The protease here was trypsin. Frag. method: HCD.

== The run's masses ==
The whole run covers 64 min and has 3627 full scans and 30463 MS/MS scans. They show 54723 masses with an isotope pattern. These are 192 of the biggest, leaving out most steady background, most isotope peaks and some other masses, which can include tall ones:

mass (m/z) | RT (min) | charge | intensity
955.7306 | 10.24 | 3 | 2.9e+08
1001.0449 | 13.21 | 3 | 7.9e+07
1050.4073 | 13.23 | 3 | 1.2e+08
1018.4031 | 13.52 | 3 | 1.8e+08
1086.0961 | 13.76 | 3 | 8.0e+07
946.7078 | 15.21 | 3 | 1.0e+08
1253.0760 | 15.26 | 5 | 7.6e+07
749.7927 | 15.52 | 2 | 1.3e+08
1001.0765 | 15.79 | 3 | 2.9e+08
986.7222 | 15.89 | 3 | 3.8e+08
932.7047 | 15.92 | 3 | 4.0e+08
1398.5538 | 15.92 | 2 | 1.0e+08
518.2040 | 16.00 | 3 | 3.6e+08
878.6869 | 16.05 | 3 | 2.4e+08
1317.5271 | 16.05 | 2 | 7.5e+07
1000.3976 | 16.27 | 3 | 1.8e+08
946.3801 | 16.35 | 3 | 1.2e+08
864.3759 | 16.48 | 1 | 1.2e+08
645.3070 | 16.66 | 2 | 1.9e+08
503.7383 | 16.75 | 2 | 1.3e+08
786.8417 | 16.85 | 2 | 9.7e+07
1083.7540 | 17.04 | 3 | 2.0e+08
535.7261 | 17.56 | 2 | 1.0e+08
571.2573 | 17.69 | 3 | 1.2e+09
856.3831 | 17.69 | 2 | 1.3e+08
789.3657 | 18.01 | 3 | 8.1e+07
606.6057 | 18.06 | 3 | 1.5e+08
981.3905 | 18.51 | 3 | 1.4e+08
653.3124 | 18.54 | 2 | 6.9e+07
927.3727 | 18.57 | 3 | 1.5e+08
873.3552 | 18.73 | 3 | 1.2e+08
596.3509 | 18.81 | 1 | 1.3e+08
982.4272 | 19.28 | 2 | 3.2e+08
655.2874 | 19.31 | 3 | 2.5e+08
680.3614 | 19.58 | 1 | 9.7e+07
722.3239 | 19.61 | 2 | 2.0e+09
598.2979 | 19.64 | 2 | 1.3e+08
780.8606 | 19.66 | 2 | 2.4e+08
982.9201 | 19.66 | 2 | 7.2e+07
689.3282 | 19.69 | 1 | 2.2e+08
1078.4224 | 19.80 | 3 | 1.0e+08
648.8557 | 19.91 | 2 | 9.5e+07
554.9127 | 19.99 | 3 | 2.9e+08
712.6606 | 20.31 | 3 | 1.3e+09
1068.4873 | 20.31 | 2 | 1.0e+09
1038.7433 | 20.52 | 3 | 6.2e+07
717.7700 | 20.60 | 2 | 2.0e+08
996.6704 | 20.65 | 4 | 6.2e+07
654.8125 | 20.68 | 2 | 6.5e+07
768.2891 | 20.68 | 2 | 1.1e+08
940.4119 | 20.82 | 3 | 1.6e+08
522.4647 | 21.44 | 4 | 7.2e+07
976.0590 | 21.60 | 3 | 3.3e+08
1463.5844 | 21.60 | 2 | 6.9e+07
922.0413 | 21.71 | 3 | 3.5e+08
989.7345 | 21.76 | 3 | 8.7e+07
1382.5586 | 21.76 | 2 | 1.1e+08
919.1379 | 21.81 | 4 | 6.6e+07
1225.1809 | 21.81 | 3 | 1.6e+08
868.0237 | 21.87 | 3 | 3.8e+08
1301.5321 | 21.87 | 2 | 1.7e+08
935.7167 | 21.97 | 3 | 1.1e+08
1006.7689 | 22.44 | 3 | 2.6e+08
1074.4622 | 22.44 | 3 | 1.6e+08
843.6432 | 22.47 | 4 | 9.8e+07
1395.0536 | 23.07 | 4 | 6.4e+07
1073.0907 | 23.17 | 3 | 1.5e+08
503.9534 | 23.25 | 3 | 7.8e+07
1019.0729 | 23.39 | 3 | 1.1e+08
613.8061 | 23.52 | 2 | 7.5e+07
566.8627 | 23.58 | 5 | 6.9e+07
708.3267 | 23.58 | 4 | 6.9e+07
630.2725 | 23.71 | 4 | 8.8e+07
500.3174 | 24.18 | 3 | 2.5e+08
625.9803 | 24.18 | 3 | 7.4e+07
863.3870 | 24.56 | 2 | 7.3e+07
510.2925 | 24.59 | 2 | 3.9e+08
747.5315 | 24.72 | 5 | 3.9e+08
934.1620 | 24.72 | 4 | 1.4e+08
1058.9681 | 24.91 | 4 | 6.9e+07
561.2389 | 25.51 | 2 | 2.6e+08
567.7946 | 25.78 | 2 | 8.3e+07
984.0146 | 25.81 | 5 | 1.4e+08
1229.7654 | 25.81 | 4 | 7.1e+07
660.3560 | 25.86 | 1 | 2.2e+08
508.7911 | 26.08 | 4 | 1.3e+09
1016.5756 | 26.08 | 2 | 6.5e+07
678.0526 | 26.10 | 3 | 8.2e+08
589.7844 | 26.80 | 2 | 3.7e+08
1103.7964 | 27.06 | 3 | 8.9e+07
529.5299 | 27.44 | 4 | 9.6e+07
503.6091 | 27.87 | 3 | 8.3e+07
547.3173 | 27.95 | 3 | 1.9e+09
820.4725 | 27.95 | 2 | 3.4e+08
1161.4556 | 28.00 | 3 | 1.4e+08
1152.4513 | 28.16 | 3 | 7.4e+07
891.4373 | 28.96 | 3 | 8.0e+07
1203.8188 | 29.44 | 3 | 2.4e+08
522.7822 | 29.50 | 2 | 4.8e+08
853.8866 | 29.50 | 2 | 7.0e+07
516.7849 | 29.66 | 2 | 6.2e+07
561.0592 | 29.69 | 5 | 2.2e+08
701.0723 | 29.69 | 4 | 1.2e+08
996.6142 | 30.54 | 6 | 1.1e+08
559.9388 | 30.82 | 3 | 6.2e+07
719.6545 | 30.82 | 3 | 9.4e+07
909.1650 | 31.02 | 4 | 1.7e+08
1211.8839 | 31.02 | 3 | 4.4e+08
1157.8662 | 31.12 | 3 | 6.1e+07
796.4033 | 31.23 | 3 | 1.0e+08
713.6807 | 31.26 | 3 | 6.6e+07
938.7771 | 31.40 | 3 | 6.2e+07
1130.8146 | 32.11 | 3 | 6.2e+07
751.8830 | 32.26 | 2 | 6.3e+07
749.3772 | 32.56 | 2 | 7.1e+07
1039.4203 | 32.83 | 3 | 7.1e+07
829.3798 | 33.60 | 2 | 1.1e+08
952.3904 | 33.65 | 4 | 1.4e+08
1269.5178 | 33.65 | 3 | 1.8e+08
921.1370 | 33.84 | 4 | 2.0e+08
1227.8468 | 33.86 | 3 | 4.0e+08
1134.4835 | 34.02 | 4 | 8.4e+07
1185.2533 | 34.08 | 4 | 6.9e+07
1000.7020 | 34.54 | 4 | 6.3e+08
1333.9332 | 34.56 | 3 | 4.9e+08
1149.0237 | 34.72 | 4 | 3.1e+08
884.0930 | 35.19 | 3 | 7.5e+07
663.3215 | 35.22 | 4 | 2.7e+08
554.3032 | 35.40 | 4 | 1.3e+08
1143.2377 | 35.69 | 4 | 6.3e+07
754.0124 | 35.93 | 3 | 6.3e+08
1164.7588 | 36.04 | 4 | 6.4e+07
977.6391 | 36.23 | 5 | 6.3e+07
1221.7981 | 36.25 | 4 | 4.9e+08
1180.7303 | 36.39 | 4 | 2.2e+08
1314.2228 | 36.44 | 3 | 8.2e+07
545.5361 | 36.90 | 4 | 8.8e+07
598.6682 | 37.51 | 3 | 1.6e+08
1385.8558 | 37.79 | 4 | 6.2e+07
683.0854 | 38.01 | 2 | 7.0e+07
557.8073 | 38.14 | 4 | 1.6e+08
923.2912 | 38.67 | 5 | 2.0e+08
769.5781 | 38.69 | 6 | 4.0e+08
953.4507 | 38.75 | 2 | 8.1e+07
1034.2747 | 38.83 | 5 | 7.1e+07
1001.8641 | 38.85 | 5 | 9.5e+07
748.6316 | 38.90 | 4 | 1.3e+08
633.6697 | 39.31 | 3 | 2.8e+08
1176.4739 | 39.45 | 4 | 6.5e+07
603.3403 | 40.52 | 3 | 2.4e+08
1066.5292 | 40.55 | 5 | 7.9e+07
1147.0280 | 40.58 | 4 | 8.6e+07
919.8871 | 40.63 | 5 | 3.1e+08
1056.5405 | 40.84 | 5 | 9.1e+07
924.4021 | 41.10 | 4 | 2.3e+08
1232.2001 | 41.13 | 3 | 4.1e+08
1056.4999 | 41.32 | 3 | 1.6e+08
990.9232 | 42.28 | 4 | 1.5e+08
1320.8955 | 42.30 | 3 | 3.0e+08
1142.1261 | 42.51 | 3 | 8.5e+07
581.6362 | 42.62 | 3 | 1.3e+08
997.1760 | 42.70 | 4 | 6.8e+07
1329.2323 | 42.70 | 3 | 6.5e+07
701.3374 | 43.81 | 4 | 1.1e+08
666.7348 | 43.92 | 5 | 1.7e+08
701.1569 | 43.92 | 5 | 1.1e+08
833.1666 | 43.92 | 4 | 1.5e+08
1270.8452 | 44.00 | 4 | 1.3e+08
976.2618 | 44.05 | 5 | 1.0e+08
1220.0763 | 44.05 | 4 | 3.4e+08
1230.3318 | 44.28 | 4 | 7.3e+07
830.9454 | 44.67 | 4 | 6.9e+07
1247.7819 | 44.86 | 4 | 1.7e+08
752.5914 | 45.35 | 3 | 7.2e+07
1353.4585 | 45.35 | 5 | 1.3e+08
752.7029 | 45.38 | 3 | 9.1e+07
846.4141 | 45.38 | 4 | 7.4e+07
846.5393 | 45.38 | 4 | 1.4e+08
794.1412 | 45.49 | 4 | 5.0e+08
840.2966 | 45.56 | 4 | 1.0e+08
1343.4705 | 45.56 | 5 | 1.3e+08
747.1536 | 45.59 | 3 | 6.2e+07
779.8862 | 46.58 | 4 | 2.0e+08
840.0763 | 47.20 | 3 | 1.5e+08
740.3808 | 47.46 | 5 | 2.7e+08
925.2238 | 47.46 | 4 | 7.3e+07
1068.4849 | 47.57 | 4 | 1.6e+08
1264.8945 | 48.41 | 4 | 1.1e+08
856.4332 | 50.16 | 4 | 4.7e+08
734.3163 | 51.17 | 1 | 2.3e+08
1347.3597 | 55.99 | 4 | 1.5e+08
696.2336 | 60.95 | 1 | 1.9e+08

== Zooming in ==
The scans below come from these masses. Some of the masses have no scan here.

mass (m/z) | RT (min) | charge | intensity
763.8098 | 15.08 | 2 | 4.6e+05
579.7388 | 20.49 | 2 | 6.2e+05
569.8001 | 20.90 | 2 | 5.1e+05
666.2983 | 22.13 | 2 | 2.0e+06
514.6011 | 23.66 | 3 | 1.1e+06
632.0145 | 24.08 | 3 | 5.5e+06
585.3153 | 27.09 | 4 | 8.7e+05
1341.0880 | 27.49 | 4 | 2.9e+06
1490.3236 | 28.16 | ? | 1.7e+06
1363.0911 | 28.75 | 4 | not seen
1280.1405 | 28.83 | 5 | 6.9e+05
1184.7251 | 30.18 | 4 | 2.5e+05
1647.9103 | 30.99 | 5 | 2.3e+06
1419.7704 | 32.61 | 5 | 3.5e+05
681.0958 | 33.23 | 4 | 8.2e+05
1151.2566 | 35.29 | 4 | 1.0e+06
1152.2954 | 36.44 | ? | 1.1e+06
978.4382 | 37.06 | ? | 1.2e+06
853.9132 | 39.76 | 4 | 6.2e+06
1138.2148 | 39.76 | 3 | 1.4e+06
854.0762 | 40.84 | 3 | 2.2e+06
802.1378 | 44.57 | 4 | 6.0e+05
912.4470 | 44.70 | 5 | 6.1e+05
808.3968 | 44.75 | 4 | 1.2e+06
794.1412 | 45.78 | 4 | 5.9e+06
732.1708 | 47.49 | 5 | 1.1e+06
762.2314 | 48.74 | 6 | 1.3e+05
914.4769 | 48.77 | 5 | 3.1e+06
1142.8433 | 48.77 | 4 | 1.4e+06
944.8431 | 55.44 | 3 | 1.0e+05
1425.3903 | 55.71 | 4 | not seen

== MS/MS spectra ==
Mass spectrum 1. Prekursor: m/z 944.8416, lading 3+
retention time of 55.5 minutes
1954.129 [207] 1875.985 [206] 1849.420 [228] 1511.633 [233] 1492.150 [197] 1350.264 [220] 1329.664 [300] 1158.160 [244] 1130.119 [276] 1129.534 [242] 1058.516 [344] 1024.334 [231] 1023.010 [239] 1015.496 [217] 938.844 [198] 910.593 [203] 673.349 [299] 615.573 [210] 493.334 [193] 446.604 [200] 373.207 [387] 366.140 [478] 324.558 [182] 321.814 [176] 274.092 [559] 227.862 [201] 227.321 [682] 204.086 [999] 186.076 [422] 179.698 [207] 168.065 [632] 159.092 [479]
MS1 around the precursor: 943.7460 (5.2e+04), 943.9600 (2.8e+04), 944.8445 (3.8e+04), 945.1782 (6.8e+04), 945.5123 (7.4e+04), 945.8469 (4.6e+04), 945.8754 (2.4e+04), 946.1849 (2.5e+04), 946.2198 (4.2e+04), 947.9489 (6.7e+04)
Top candidate: GSSTWLTAFVLKVLSLAQEQVGGSPEK (confidence 0.60)
Interpreted peaks: 373.21 y3; 673.35 y7; 1058.52 y10; 1129.53 y11; 1329.66 y13; 1130.12 b21++; 938.84 precursor-H2O+++; 159.09 immonium W

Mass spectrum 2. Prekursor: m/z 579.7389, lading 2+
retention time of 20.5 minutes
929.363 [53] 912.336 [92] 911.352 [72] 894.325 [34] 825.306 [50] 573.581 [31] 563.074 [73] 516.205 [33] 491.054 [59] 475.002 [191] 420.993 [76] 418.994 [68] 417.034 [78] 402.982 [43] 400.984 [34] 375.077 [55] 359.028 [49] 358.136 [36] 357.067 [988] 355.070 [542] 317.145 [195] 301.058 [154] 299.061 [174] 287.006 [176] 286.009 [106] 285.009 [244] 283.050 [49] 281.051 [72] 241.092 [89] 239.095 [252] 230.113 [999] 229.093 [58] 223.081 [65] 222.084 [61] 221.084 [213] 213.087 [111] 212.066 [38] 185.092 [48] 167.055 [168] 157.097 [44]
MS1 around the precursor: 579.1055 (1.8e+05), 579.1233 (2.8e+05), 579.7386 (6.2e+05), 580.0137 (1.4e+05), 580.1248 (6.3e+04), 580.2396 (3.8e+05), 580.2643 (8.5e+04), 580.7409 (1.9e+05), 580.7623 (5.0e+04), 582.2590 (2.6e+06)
Top candidate: NNEGTYYSPN (confidence 0.99)
Interpreted peaks: 230.11 y2; 317.15 y3; 229.09 b2; 358.14 b3; 516.21 b5; 929.36 b8; 213.09 y2-NH3; 212.07 b2-NH3; 825.31 b7-NH3; 911.35 b8-H2O; 912.34 b8-NH3

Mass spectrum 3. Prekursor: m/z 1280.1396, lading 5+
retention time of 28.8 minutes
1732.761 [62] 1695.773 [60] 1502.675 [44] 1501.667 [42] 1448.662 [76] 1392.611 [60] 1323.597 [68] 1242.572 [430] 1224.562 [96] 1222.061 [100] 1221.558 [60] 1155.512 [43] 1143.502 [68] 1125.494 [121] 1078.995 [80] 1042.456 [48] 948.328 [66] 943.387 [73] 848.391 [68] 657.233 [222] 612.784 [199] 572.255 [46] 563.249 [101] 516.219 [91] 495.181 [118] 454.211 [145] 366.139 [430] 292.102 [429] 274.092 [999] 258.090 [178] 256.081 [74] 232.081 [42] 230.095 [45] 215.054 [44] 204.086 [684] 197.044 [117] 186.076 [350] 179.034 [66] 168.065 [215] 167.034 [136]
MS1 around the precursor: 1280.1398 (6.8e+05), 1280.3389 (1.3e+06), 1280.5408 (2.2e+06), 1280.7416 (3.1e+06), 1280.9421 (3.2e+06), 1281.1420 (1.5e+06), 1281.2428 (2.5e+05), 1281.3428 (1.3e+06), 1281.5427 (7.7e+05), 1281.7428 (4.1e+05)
Top candidate: no confident match

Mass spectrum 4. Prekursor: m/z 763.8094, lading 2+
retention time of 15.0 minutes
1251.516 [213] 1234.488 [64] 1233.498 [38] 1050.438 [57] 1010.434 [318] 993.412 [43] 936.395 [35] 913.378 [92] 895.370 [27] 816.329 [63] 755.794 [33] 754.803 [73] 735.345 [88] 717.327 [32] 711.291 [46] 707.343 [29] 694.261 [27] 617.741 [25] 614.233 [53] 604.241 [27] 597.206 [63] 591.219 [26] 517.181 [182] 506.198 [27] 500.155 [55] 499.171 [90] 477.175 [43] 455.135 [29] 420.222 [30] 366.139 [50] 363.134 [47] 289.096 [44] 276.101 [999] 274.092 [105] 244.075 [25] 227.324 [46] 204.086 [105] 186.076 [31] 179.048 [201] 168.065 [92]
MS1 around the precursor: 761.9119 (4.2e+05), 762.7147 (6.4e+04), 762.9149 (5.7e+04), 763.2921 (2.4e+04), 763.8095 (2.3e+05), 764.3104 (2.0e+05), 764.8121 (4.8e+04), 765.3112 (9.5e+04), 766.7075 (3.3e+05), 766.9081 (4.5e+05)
Top candidate: QC[Carbamidomethyl]NNPPPQNGGSPC[Carbamidomethyl] (confidence 0.99)
Interpreted peaks: 179.05 y1; 276.10 y2; 363.13 y3; 477.18 y5; 591.22 y6; 816.33 y8; 913.38 y9; 1010.43 y10; 289.10 b2; 517.18 b4; 614.23 b5; 711.29 b6; 936.40 b8; 1050.44 b9; 1251.52 b12; 895.37 y9-H2O; 993.41 y10-NH3; 499.17 b4-H2O; 500.16 b4-NH3; 597.21 b5-NH3; 694.26 b6-NH3; 1233.50 b12-H2O; 1234.49 b12-NH3; 754.80 precursor-H2O++; 420.22 internal PPPQ

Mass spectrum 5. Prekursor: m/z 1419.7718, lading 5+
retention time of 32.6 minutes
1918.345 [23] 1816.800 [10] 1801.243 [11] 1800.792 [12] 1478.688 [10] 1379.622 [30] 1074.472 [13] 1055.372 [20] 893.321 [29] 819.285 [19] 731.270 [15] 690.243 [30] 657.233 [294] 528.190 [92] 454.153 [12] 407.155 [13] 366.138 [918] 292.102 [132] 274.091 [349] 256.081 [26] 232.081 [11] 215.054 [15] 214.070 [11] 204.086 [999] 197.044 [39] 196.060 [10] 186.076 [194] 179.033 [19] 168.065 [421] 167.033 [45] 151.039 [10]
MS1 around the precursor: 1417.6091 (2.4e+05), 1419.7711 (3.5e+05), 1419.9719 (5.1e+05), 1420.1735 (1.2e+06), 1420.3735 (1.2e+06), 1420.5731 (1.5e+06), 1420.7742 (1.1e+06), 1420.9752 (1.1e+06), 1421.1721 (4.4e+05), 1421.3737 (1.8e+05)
Top candidate: no peptide assigned

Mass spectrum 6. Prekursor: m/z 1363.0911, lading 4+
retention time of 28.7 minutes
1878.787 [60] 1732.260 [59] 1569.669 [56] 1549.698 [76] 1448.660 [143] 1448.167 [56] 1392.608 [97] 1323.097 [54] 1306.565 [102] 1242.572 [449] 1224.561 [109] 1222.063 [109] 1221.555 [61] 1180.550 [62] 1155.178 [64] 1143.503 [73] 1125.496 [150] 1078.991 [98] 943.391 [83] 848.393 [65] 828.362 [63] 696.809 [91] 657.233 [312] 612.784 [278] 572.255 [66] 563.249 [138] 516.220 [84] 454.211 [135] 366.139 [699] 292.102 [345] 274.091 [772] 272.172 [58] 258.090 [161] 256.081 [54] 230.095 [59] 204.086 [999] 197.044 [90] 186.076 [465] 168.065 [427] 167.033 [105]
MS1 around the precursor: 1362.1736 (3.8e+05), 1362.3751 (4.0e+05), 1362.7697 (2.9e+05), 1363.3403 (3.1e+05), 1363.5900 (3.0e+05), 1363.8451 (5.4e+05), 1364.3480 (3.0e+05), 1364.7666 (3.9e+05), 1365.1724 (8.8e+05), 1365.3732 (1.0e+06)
Top candidate: no confident match

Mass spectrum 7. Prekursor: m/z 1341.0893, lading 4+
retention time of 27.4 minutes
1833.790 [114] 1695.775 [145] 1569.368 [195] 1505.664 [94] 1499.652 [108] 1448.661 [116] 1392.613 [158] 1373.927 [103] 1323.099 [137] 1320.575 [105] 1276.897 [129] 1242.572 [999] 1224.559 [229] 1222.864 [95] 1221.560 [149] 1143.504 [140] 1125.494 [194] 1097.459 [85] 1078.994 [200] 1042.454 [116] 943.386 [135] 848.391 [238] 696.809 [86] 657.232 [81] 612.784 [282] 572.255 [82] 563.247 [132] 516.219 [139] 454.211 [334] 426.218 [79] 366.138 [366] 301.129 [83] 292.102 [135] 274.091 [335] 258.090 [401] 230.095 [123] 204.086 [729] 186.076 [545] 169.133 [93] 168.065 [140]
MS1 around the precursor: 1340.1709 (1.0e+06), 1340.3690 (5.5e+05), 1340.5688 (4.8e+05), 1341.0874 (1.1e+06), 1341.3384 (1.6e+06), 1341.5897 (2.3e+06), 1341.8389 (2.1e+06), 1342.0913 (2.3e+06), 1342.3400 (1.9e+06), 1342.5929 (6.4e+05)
Top candidate: no confident match

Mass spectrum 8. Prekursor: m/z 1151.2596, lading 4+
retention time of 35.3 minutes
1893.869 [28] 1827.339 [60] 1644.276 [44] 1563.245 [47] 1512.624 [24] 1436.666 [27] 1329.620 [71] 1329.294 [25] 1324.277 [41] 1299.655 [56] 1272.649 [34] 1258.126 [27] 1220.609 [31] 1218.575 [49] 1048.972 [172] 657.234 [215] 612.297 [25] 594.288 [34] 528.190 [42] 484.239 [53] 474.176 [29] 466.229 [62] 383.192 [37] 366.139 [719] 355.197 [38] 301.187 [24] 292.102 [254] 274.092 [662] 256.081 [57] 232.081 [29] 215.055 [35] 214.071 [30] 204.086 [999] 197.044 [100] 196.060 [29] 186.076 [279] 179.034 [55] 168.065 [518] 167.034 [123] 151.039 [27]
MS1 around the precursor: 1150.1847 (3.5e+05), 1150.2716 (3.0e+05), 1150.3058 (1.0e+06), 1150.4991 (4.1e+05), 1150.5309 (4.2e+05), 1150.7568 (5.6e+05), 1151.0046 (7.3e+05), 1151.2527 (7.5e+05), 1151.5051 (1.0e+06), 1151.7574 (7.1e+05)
Top candidate: not identified

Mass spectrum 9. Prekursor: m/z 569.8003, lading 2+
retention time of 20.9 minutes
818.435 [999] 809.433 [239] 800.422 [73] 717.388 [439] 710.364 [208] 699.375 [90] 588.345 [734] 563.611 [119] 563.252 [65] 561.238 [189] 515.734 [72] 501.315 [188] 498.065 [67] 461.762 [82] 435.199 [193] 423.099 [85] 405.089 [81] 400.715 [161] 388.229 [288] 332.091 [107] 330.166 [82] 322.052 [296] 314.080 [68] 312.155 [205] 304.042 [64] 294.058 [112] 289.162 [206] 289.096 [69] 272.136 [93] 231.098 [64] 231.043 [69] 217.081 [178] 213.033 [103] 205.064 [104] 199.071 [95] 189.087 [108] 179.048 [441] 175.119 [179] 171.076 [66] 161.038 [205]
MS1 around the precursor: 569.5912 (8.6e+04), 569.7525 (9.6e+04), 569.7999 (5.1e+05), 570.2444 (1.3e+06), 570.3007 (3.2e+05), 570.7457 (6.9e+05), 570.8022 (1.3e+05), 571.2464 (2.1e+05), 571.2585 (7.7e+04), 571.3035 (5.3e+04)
Top candidate: DTIVFKC[Carbamidomethyl]QK (confidence 0.98)
Interpreted peaks: 435.20 y3; 710.36 y5; 809.43 y6; 461.76 y7++; 217.08 b2; 330.17 b3; 199.07 b2-H2O; 312.16 b3-H2O; 189.09 a2

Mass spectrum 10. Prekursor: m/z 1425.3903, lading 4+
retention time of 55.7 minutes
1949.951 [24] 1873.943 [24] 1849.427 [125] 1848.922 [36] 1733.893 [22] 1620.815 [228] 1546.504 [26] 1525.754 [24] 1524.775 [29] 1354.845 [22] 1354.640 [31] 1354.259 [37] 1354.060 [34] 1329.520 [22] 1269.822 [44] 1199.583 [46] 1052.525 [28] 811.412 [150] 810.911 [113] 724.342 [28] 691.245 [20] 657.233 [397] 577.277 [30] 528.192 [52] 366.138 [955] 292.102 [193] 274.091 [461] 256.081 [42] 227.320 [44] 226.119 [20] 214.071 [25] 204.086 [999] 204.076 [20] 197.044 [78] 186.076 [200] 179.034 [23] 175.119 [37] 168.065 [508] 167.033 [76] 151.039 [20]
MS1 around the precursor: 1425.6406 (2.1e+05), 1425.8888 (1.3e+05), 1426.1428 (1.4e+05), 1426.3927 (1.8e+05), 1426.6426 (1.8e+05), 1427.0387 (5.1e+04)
Top candidate: LGSLQELFLDSNN[Glycan:HexNAc4Hex5NeuAc2]ISELPPQVFSQLFC[Carbamidomethyl]LER (confidence 0.90)
Interpreted peaks: 175.12 y1; 577.28 y4; 724.34 y5; 1052.53 y8; 1199.58 y9; 1620.82 y13; 810.91 y13++; 1733.89 y14; 1949.95 y16; 1873.94 b17; 168.07 HexNAc-2H2O; 186.08 HexNAc-H2O; 204.09 HexNAc; 274.09 NeuAc-H2O; 292.10 NeuAc; 366.14 HexHexNAc; 528.19 Hex2HexNAc; 657.23 HexHexNAcNeuAc; 1354.64 Y3+++; 1848.92 Y1++; 226.12 internal PQ; 811.41 y13++ 13C; 1849.43 Y1++ 13C

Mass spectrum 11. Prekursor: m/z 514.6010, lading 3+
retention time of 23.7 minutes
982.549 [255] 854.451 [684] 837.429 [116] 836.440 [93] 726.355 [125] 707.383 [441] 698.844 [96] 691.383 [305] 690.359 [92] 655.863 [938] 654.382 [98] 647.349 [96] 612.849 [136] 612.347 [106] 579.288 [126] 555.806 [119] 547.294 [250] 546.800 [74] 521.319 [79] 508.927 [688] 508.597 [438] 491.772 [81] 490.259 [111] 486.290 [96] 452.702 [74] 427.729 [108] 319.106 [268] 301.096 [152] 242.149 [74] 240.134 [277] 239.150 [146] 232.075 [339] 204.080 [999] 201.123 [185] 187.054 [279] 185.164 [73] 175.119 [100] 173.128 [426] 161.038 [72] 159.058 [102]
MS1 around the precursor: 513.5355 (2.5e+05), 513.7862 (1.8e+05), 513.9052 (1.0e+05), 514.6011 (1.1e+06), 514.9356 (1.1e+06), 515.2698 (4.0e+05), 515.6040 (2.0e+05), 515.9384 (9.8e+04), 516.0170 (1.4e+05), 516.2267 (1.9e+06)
Top candidate: C[Carbamidomethyl]ASLQKFGERAFK (confidence 0.99)
Interpreted peaks: 521.32 y4; 707.38 y6; 854.45 y7; 427.73 y7++; 982.55 y8; 491.77 y8++; 555.81 y9++; 612.35 y10++; 655.86 y11++; 691.38 y12++; 232.08 b2; 319.11 b3; 690.36 y6-NH3; 836.44 y7-H2O; 837.43 y7-NH3; 546.80 y9-H2O++; 547.29 y9-NH3++; 647.35 y11-NH3++; 301.10 b3-H2O; 204.08 a2; 508.60 precursor-H2O+++; 508.93 precursor-NH3+++; 173.13 internal SL-CO; 201.12 internal SL; 242.15 internal LQ; 612.85 y10++ 13C

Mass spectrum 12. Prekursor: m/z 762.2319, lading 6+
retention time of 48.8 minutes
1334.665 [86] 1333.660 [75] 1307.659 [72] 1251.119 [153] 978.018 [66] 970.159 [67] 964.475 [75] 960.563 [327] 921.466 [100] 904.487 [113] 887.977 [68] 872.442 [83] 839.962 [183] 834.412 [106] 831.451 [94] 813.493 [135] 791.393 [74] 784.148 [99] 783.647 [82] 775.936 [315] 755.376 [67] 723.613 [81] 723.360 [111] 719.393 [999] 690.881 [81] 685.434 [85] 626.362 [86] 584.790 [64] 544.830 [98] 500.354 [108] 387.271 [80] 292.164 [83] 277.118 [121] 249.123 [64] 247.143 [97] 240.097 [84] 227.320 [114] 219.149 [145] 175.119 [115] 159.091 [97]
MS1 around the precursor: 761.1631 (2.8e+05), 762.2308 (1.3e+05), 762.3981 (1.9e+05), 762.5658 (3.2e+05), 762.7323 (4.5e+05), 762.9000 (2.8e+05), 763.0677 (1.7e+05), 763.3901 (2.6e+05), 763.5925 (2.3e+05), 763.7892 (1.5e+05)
Top candidate: VFDEFKPLVEEPQNLIKQNCELFEQLGEYKFQNALLVR (confidence 0.90)
Interpreted peaks: 175.12 y1; 387.27 y3; 500.35 y4; 685.43 y6; 813.49 y7; 960.56 y8; 544.83 y9++; 626.36 y10++; 690.88 y11++; 719.39 y12++; 775.94 y13++; 839.96 y14++; 904.49 y15++; 978.02 y16++; 247.14 b2; 1333.66 b11; 1251.12 b21++; 834.41 b21+++; 1307.66 b22++; 831.45 y14-NH3++; 219.15 a2; 249.12 internal EF-CO; 277.12 internal EF; 292.16 internal YK; 1334.67 b11 13C

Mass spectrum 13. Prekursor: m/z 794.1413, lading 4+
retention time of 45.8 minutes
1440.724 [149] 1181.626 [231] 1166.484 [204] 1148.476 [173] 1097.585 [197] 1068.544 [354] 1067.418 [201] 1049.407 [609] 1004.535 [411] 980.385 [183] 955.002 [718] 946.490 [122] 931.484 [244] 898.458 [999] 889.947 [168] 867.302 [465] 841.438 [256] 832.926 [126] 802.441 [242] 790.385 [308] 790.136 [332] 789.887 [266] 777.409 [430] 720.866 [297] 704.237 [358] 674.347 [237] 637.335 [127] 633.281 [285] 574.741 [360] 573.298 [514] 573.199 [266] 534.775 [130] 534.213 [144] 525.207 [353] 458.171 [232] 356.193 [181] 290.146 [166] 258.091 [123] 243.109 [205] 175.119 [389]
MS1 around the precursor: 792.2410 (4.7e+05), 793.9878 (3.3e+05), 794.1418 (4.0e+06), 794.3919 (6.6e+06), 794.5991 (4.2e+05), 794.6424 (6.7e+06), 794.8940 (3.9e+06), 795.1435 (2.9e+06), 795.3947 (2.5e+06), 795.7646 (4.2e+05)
Top candidate: MPC[Carbamidomethyl]AEDYLSVVLNQLC[Carbamidomethyl]VLHEKTPVSDR (confidence 0.65) / PMC[Carbamidomethyl]AEDYLSVVLNQLC[Carbamidomethyl]VLHEKTPVSDR (confidence 0.30)
Interpreted peaks under the best match: 175.12 y1; 290.15 y2; 573.30 y5; 674.35 y6; 802.44 y7; 931.48 y8; 1068.54 y9; 534.78 y9++; 1181.63 y10; 1440.72 y12; 720.87 y12++; 777.41 y13++; 841.44 y14++; 898.46 y15++; 955.00 y16++; 1004.54 y17++; 1097.59 y19++; 704.24 b6; 867.30 b7; 980.39 b8; 1067.42 b9; 1166.48 b10; 832.93 y14-NH3++; 889.95 y15-NH3++; 946.49 y16-NH3++; 1049.41 b9-H2O; 1148.48 b10-H2O; 789.89 precursor-NH3++++; 243.11 internal NQ; 258.09 internal PC[Carbamidomethyl]; 356.19 internal LNQ; 458.17 internal PC[Carbamidomethyl]AE; 573.20 internal PC[Carbamidomethyl]AED; 790.14 precursor-NH3++++ 13C; 790.39 precursor-NH3++++ 13C2

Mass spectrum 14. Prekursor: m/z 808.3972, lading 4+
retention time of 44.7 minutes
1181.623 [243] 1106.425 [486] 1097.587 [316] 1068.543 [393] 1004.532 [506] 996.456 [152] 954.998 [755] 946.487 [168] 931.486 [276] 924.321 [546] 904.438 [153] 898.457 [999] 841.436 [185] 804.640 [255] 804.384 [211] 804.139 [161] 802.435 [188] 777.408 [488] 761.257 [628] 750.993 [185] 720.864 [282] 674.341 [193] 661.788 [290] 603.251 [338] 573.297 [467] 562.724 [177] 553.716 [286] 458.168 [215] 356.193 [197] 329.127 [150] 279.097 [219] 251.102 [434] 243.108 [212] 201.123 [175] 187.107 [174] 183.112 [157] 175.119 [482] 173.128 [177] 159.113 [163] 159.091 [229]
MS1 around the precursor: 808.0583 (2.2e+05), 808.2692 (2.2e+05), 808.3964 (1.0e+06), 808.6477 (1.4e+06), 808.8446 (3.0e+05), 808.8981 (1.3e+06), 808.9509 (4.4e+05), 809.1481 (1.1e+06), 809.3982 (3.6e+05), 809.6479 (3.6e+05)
Top candidate: M[Carbamidomethyl]PC[Carbamidomethyl]AEDYLSVVLNQLC[Carbamidomethyl]VLHEKTPVSDR (confidence 0.55) / MPC[Carbamidomethyl]AE[Carbamidomethyl]DYLSVVLNQLC[Carbamidomethyl]VLHEKTPVSDR (confidence 0.10) / MPC[Carbamidomethyl]AED[Carbamidomethyl]YLSVVLNQLC[Carbamidomethyl]VLHEKTPVSDR (confidence 0.05)
Interpreted peaks under the best match: 175.12 y1; 573.30 y5; 674.34 y6; 802.44 y7; 931.49 y8; 1068.54 y9; 1181.62 y10; 720.86 y12++; 777.41 y13++; 841.44 y14++; 898.46 y15++; 955.00 y16++; 1004.53 y17++; 1097.59 y19++; 761.26 b6; 924.32 b7; 946.49 y16-NH3++; 1106.43 b9-H2O; 804.14 precursor-NH3++++; 159.11 internal SV-CO; 173.13 internal LS-CO; 183.11 internal LS-H2O; 187.11 internal SV; 201.12 internal LS; 243.11 internal NQ; 251.10 internal DY-CO; 279.10 internal DY; 329.13 internal PC[Carbamidomethyl]A; 356.19 internal LNQ; 458.17 internal PC[Carbamidomethyl]AE; 804.38 precursor-NH3++++ 13C; 804.64 precursor-NH3++++ 13C2

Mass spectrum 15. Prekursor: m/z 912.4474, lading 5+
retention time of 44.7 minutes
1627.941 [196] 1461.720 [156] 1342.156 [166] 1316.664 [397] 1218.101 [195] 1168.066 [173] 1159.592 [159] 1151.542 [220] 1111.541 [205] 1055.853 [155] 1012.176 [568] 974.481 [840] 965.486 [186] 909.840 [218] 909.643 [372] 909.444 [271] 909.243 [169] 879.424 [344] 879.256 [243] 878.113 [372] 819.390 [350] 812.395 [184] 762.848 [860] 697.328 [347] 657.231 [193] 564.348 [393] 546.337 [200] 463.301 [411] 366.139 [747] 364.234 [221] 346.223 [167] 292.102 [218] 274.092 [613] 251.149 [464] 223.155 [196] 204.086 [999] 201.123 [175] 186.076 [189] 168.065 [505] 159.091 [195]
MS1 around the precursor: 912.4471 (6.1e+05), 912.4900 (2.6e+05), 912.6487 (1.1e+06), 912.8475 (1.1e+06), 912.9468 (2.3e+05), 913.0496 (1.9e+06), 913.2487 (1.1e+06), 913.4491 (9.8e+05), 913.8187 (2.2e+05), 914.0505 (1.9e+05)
Top candidate: HLIVTPSGC[Carbamidomethyl]GEQNMIGMTPTVIAVHYLDETEQWEKFGLEK (confidence 0.90)
Interpreted peaks: 1111.54 y18++; 1316.66 y22++; 878.11 y22+++; 974.48 y25+++; 1012.18 y26+++; 1055.85 y27+++; 251.15 b2; 364.23 b3; 463.30 b4; 564.35 b5; 965.49 b9; 1151.54 b11; 697.33 b13++; 762.85 b14++; 819.39 b15++; 346.22 b3-H2O; 546.34 b5-H2O; 223.16 a2; 201.12 internal VT; 159.09 immonium W

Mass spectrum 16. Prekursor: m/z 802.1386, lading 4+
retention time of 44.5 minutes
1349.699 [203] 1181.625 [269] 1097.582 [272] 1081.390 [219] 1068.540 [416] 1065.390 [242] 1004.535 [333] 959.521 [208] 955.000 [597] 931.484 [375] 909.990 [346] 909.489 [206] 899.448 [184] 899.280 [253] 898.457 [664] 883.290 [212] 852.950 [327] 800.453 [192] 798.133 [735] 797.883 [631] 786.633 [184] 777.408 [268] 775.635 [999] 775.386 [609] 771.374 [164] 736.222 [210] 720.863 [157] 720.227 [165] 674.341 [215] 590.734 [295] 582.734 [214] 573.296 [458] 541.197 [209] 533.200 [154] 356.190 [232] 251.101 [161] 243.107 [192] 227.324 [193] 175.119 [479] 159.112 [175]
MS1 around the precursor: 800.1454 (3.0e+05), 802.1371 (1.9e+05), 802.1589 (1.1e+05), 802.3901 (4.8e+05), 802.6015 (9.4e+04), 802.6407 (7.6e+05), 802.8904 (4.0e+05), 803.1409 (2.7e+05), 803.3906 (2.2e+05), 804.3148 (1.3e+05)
Top candidate: M[Dioxidation]PC[Carbamidomethyl]AEDYLSVVLNQLC[Carbamidomethyl]VLHEKTPVSDR (confidence 0.85)
Interpreted peaks: 175.12 y1; 573.30 y5; 674.34 y6; 931.48 y8; 1068.54 y9; 1181.63 y10; 720.86 y12++; 777.41 y13++; 898.46 y15++; 955.00 y16++; 1004.54 y17++; 1097.58 y19++; 736.22 b6; 899.28 b7; 1081.39 b9-H2O; 797.88 precursor-NH3++++; 243.11 internal NQ; 356.19 internal LNQ; 798.13 precursor-NH3++++ 13C

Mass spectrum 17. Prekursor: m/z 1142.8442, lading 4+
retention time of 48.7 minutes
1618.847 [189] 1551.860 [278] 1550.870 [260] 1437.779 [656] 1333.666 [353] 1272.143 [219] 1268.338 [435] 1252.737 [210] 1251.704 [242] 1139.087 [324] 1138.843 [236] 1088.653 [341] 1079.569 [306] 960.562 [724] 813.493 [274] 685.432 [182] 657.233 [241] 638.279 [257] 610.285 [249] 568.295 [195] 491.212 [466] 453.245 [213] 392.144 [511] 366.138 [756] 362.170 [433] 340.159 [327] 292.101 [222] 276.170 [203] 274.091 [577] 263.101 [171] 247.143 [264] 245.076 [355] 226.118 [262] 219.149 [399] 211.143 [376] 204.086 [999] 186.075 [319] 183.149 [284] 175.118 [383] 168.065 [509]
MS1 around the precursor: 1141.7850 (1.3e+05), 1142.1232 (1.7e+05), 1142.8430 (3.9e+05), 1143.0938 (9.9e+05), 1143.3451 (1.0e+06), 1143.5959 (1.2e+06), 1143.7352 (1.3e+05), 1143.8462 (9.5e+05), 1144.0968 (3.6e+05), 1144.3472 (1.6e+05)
The same neutral mass as scan 12, in a different charge state and at about the same time. Shared peaks include scan 12's b2, b11, y1, y6, y7 and y8.
Top candidate: VFDEFKPLVEEPQNLIKQNCELFEQLGEYKFQNALLVR (confidence 0.90)
Interpreted peaks: 175.12 y1; 685.43 y6; 813.49 y7; 960.56 y8; 1088.65 y9; 1437.78 y12; 1550.87 y13; 1268.34 y32+++; 247.14 b2; 362.17 b3; 491.21 b4; 638.28 b5; 1333.67 b11; 219.15 a2; 610.29 a5; 340.16 internal PQN; 392.14 internal FDE; 453.25 internal PQNL; 568.30 internal PLVEE; 1551.86 y13 13C

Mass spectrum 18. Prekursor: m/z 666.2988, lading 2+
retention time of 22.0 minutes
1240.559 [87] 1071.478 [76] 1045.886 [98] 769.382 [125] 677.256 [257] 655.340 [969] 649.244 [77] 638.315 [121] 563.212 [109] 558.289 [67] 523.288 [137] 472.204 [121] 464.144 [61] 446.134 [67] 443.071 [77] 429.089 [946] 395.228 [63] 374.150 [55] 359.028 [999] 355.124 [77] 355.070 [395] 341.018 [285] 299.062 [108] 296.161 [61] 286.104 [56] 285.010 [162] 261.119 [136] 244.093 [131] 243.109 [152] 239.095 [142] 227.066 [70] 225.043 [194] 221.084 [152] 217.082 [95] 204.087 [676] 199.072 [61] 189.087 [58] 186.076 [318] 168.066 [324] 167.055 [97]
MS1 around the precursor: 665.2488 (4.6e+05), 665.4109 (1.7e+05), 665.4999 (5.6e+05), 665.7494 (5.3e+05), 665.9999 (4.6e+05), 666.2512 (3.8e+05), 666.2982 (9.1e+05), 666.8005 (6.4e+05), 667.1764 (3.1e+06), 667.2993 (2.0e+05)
Top candidate: DTSC[Carbamidomethyl]VNPPTVQN (confidence 0.99)
Interpreted peaks: 261.12 y2; 558.29 y5; 655.34 y6; 769.38 y7; 217.08 b2; 464.14 b4; 563.21 b5; 677.26 b6; 1071.48 b10; 243.11 y2-H2O; 244.09 y2-NH3; 638.32 y6-NH3; 199.07 b2-H2O; 286.10 b3-H2O; 446.13 b4-H2O; 189.09 a2; 296.16 internal PPT; 374.15 internal C[Carbamidomethyl]VN; 395.23 internal PPTV; 523.29 internal PPTVQ

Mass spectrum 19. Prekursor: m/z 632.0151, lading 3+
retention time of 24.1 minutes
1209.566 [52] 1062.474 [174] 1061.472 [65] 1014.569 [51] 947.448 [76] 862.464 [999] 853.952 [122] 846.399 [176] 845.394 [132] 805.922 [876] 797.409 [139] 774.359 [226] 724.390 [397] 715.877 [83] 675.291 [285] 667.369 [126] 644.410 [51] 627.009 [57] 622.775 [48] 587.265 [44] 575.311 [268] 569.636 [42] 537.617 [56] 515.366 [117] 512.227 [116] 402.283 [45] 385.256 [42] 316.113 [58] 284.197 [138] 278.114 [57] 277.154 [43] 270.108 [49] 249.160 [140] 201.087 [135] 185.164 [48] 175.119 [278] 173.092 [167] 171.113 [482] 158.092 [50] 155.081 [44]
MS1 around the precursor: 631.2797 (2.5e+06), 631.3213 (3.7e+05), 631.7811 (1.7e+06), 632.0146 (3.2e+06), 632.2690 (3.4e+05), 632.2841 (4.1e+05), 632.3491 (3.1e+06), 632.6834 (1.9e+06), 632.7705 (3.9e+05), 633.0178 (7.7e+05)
Top candidate: AVLYNYRQNQELKVR (confidence 0.99)
Interpreted peaks: 175.12 y1; 402.28 y3; 515.37 y4; 644.41 y5; 1014.57 y8; 667.37 y10++; 724.39 y11++; 805.92 y12++; 537.62 y12+++; 862.46 y13++; 575.31 y13+++; 171.11 b2; 284.20 b3; 158.09 y1-NH3; 385.26 y3-NH3; 715.88 y11-NH3++; 797.41 y12-NH3++; 853.95 y13-NH3++; 249.16 internal LY-CO; 277.15 internal LY; 278.11 internal YN

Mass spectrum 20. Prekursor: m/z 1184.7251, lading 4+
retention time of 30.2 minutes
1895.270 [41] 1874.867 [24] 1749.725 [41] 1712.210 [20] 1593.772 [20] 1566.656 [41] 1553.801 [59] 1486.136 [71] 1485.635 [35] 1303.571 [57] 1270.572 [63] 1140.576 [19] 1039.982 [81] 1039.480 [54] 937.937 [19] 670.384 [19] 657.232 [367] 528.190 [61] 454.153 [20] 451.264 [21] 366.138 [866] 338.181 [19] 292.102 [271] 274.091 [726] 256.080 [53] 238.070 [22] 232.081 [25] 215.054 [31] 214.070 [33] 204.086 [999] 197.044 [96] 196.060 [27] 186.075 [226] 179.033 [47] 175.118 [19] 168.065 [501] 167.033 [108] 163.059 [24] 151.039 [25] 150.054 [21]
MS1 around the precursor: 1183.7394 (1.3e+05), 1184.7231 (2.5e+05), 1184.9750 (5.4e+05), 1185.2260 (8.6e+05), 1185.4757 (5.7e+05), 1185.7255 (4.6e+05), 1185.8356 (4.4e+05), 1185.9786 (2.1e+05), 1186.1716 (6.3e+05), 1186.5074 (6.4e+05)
Top candidate: YNSQN[Glycan:HexNAc5Hex6NeuAc3]QSNNQFVLYR (confidence 0.90)
Interpreted peaks: 175.12 y1; 338.18 y2; 451.26 y3; 1140.58 y9; 168.07 HexNAc-2H2O; 186.08 HexNAc-H2O; 204.09 HexNAc; 274.09 NeuAc-H2O; 292.10 NeuAc; 366.14 HexHexNAc; 528.19 Hex2HexNAc; 657.23 HexHexNAcNeuAc; 937.94 Y0++; 1039.48 Y1++; 1874.87 Y0; 1039.98 Y1++ 13C

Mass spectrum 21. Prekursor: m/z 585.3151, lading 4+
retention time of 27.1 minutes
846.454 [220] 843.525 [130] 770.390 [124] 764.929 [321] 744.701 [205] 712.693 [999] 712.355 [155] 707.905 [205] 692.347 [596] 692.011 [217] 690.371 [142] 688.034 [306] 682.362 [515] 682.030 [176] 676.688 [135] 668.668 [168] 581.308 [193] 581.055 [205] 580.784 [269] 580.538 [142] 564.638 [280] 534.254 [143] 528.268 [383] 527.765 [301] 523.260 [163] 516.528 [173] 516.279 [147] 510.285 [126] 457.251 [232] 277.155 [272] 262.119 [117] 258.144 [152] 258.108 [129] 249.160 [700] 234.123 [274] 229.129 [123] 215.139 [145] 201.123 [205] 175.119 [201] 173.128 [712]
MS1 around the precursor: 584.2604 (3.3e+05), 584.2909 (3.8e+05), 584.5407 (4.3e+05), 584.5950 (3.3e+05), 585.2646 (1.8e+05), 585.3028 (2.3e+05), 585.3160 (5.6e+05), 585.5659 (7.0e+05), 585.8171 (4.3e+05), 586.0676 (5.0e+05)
Top candidate: YLQEIYNSNNQKIVNLKEK (confidence 0.90)
Interpreted peaks: 843.53 y7; 707.91 y12++; 764.93 y13++; 510.29 y13+++; 846.45 y14++; 564.64 y14+++; 688.03 y17+++; 516.28 y17++++; 277.16 b2; 534.25 b4; 258.14 y2-H2O; 249.16 a2; 581.06 precursor-NH3++++; 516.53 y17++++ 13C; 581.31 precursor-NH3++++ 13C

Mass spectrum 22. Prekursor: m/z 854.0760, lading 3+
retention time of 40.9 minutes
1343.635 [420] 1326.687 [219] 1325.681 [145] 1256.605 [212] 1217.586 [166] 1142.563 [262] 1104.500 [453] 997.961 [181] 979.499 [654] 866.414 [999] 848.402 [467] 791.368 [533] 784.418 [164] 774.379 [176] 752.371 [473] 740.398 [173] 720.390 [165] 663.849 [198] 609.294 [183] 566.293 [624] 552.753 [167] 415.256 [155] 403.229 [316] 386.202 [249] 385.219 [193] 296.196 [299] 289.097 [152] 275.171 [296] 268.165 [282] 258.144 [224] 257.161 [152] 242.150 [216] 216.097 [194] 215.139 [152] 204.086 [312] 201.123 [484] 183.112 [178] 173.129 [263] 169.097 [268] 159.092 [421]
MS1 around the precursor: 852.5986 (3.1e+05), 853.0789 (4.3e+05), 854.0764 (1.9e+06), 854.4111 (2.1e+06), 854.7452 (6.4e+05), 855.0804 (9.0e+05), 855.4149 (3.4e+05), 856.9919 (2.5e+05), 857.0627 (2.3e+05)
Top candidate: VTITC[Carbamidomethyl]QASQDISNYLNWYQQK (confidence 0.99)
Interpreted peaks: 275.17 y2; 403.23 y3; 566.29 y4; 752.37 y5; 866.41 y6; 979.50 y7; 1142.56 y8; 1256.61 y9; 1343.64 y10; 201.12 b2; 415.26 b4; 774.38 b7; 1104.50 b10; 1217.59 b11; 257.16 y2-H2O; 258.14 y2-NH3; 385.22 y3-H2O; 386.20 y3-NH3; 183.11 b2-H2O; 296.20 b3-H2O; 173.13 a2; 848.40 precursor-NH3+++; 215.14 internal TI; 216.10 internal SQ; 289.10 internal C[Carbamidomethyl]Q; 159.09 immonium W

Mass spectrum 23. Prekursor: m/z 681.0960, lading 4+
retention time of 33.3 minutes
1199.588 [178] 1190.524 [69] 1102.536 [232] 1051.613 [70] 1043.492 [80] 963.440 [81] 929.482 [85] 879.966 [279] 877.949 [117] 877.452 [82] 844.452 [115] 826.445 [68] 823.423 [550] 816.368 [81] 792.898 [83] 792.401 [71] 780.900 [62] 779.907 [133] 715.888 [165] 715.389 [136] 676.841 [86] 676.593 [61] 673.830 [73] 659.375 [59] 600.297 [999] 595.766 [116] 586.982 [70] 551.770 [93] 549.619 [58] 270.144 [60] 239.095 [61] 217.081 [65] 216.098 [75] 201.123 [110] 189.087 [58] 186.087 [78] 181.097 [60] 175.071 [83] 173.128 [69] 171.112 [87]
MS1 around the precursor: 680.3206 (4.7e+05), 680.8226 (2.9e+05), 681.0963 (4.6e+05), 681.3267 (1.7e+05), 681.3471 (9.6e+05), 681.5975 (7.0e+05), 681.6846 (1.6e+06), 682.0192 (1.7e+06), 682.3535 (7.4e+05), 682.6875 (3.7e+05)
Top candidate: SSIDIENGFISESQYTYALKEKAK (confidence 0.90)
Interpreted peaks: 1051.61 y9; 715.39 y12++; 779.91 y13++; 823.42 y14++; 879.97 y15++; 586.98 y15+++; 175.07 b2; 816.37 b8; 963.44 b9; 201.12 y2-NH3; 270.14 b3-H2O; 676.59 precursor-H2O++++; 676.84 precursor-NH3++++; 715.89 y12++ 13C

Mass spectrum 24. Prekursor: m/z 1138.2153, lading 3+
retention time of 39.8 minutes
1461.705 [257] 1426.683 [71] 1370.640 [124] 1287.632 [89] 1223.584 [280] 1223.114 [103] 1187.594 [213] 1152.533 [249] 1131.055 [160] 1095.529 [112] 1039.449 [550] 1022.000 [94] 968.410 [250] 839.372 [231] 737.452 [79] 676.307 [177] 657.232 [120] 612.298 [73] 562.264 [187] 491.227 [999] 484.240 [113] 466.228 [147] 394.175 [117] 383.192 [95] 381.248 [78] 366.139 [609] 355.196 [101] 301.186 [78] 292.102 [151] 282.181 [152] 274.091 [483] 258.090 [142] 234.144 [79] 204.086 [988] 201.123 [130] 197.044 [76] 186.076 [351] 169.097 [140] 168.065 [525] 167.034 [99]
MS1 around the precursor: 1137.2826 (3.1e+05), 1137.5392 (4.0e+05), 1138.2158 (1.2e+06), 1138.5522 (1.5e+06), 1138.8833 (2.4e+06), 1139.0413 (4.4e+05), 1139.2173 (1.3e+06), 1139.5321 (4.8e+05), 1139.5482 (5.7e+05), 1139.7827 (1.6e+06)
Top candidate: DLKPAIVKVYDYYETDEFAIAEYNAPC[Carbamidomethyl]SK (confidence 0.90)
Interpreted peaks: 234.14 y2; 394.18 y3; 491.23 y4; 562.26 y5; 676.31 y6; 839.37 y7; 968.41 y8; 1039.45 y9; 1152.53 y10; 1370.64 y12; 737.45 b7; 1022.00 b17++; 1095.53 b18++; 1131.06 b19++; 1187.59 b20++; 1223.11 b21++; 1287.63 b22++; 1461.71 b25++; 201.12 a2; 169.10 internal PA; 258.09 internal PC[Carbamidomethyl]; 282.18 internal PAI; 381.25 internal PAIV

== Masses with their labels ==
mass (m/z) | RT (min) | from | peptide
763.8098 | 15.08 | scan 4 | QC[Carbamidomethyl]NNPPPQNGGSPC[Carbamidomethyl]
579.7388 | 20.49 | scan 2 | NNEGTYYSPN
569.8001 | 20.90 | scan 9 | DTIVFKC[Carbamidomethyl]QK
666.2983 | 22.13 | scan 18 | DTSC[Carbamidomethyl]VNPPTVQN
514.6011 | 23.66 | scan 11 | C[Carbamidomethyl]ASLQKFGERAFK
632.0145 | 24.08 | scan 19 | AVLYNYRQNQELKVR
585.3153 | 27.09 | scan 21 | YLQEIYNSNNQKIVNLKEK
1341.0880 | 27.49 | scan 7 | unknown
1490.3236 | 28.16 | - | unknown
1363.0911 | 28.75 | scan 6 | unknown
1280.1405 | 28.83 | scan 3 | unknown
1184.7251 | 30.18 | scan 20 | YNSQN[Glycan:HexNAc5Hex6NeuAc3]QSNNQFVLYR
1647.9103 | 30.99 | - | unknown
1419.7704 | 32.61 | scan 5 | unknown
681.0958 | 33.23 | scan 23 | SSIDIENGFISESQYTYALKEKAK
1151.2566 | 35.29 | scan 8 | unknown
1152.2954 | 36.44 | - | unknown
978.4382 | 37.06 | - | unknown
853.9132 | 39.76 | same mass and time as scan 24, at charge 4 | DLKPAIVKVYDYYETDEFAIAEYNAPC[Carbamidomethyl]SK
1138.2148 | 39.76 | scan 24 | DLKPAIVKVYDYYETDEFAIAEYNAPC[Carbamidomethyl]SK
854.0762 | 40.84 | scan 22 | VTITC[Carbamidomethyl]QASQDISNYLNWYQQK
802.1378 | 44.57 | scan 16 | M[Dioxidation]PC[Carbamidomethyl]AEDYLSVVLNQLC[Carbamidomethyl]VLHEKTPVSDR
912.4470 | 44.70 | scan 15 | HLIVTPSGC[Carbamidomethyl]GEQNMIGMTPTVIAVHYLDETEQWEKFGLEK
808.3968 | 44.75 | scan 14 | M[Carbamidomethyl]PC[Carbamidomethyl]AEDYLSVVLNQLC[Carbamidomethyl]VLHEKTPVSDR (uncertain)
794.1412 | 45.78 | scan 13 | MPC[Carbamidomethyl]AEDYLSVVLNQLC[Carbamidomethyl]VLHEKTPVSDR (uncertain)
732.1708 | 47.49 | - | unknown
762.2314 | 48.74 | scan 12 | VFDEFKPLVEEPQNLIKQNCELFEQLGEYKFQNALLVR
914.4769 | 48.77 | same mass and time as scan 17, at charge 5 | VFDEFKPLVEEPQNLIKQNCELFEQLGEYKFQNALLVR
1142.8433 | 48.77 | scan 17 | VFDEFKPLVEEPQNLIKQNCELFEQLGEYKFQNALLVR
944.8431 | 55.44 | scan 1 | GSSTWLTAFVLKVLSLAQEQVGGSPEK (uncertain)
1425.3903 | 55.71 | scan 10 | LGSLQELFLDSNN[Glycan:HexNAc4Hex5NeuAc2]ISELPPQVFSQLFC[Carbamidomethyl]LER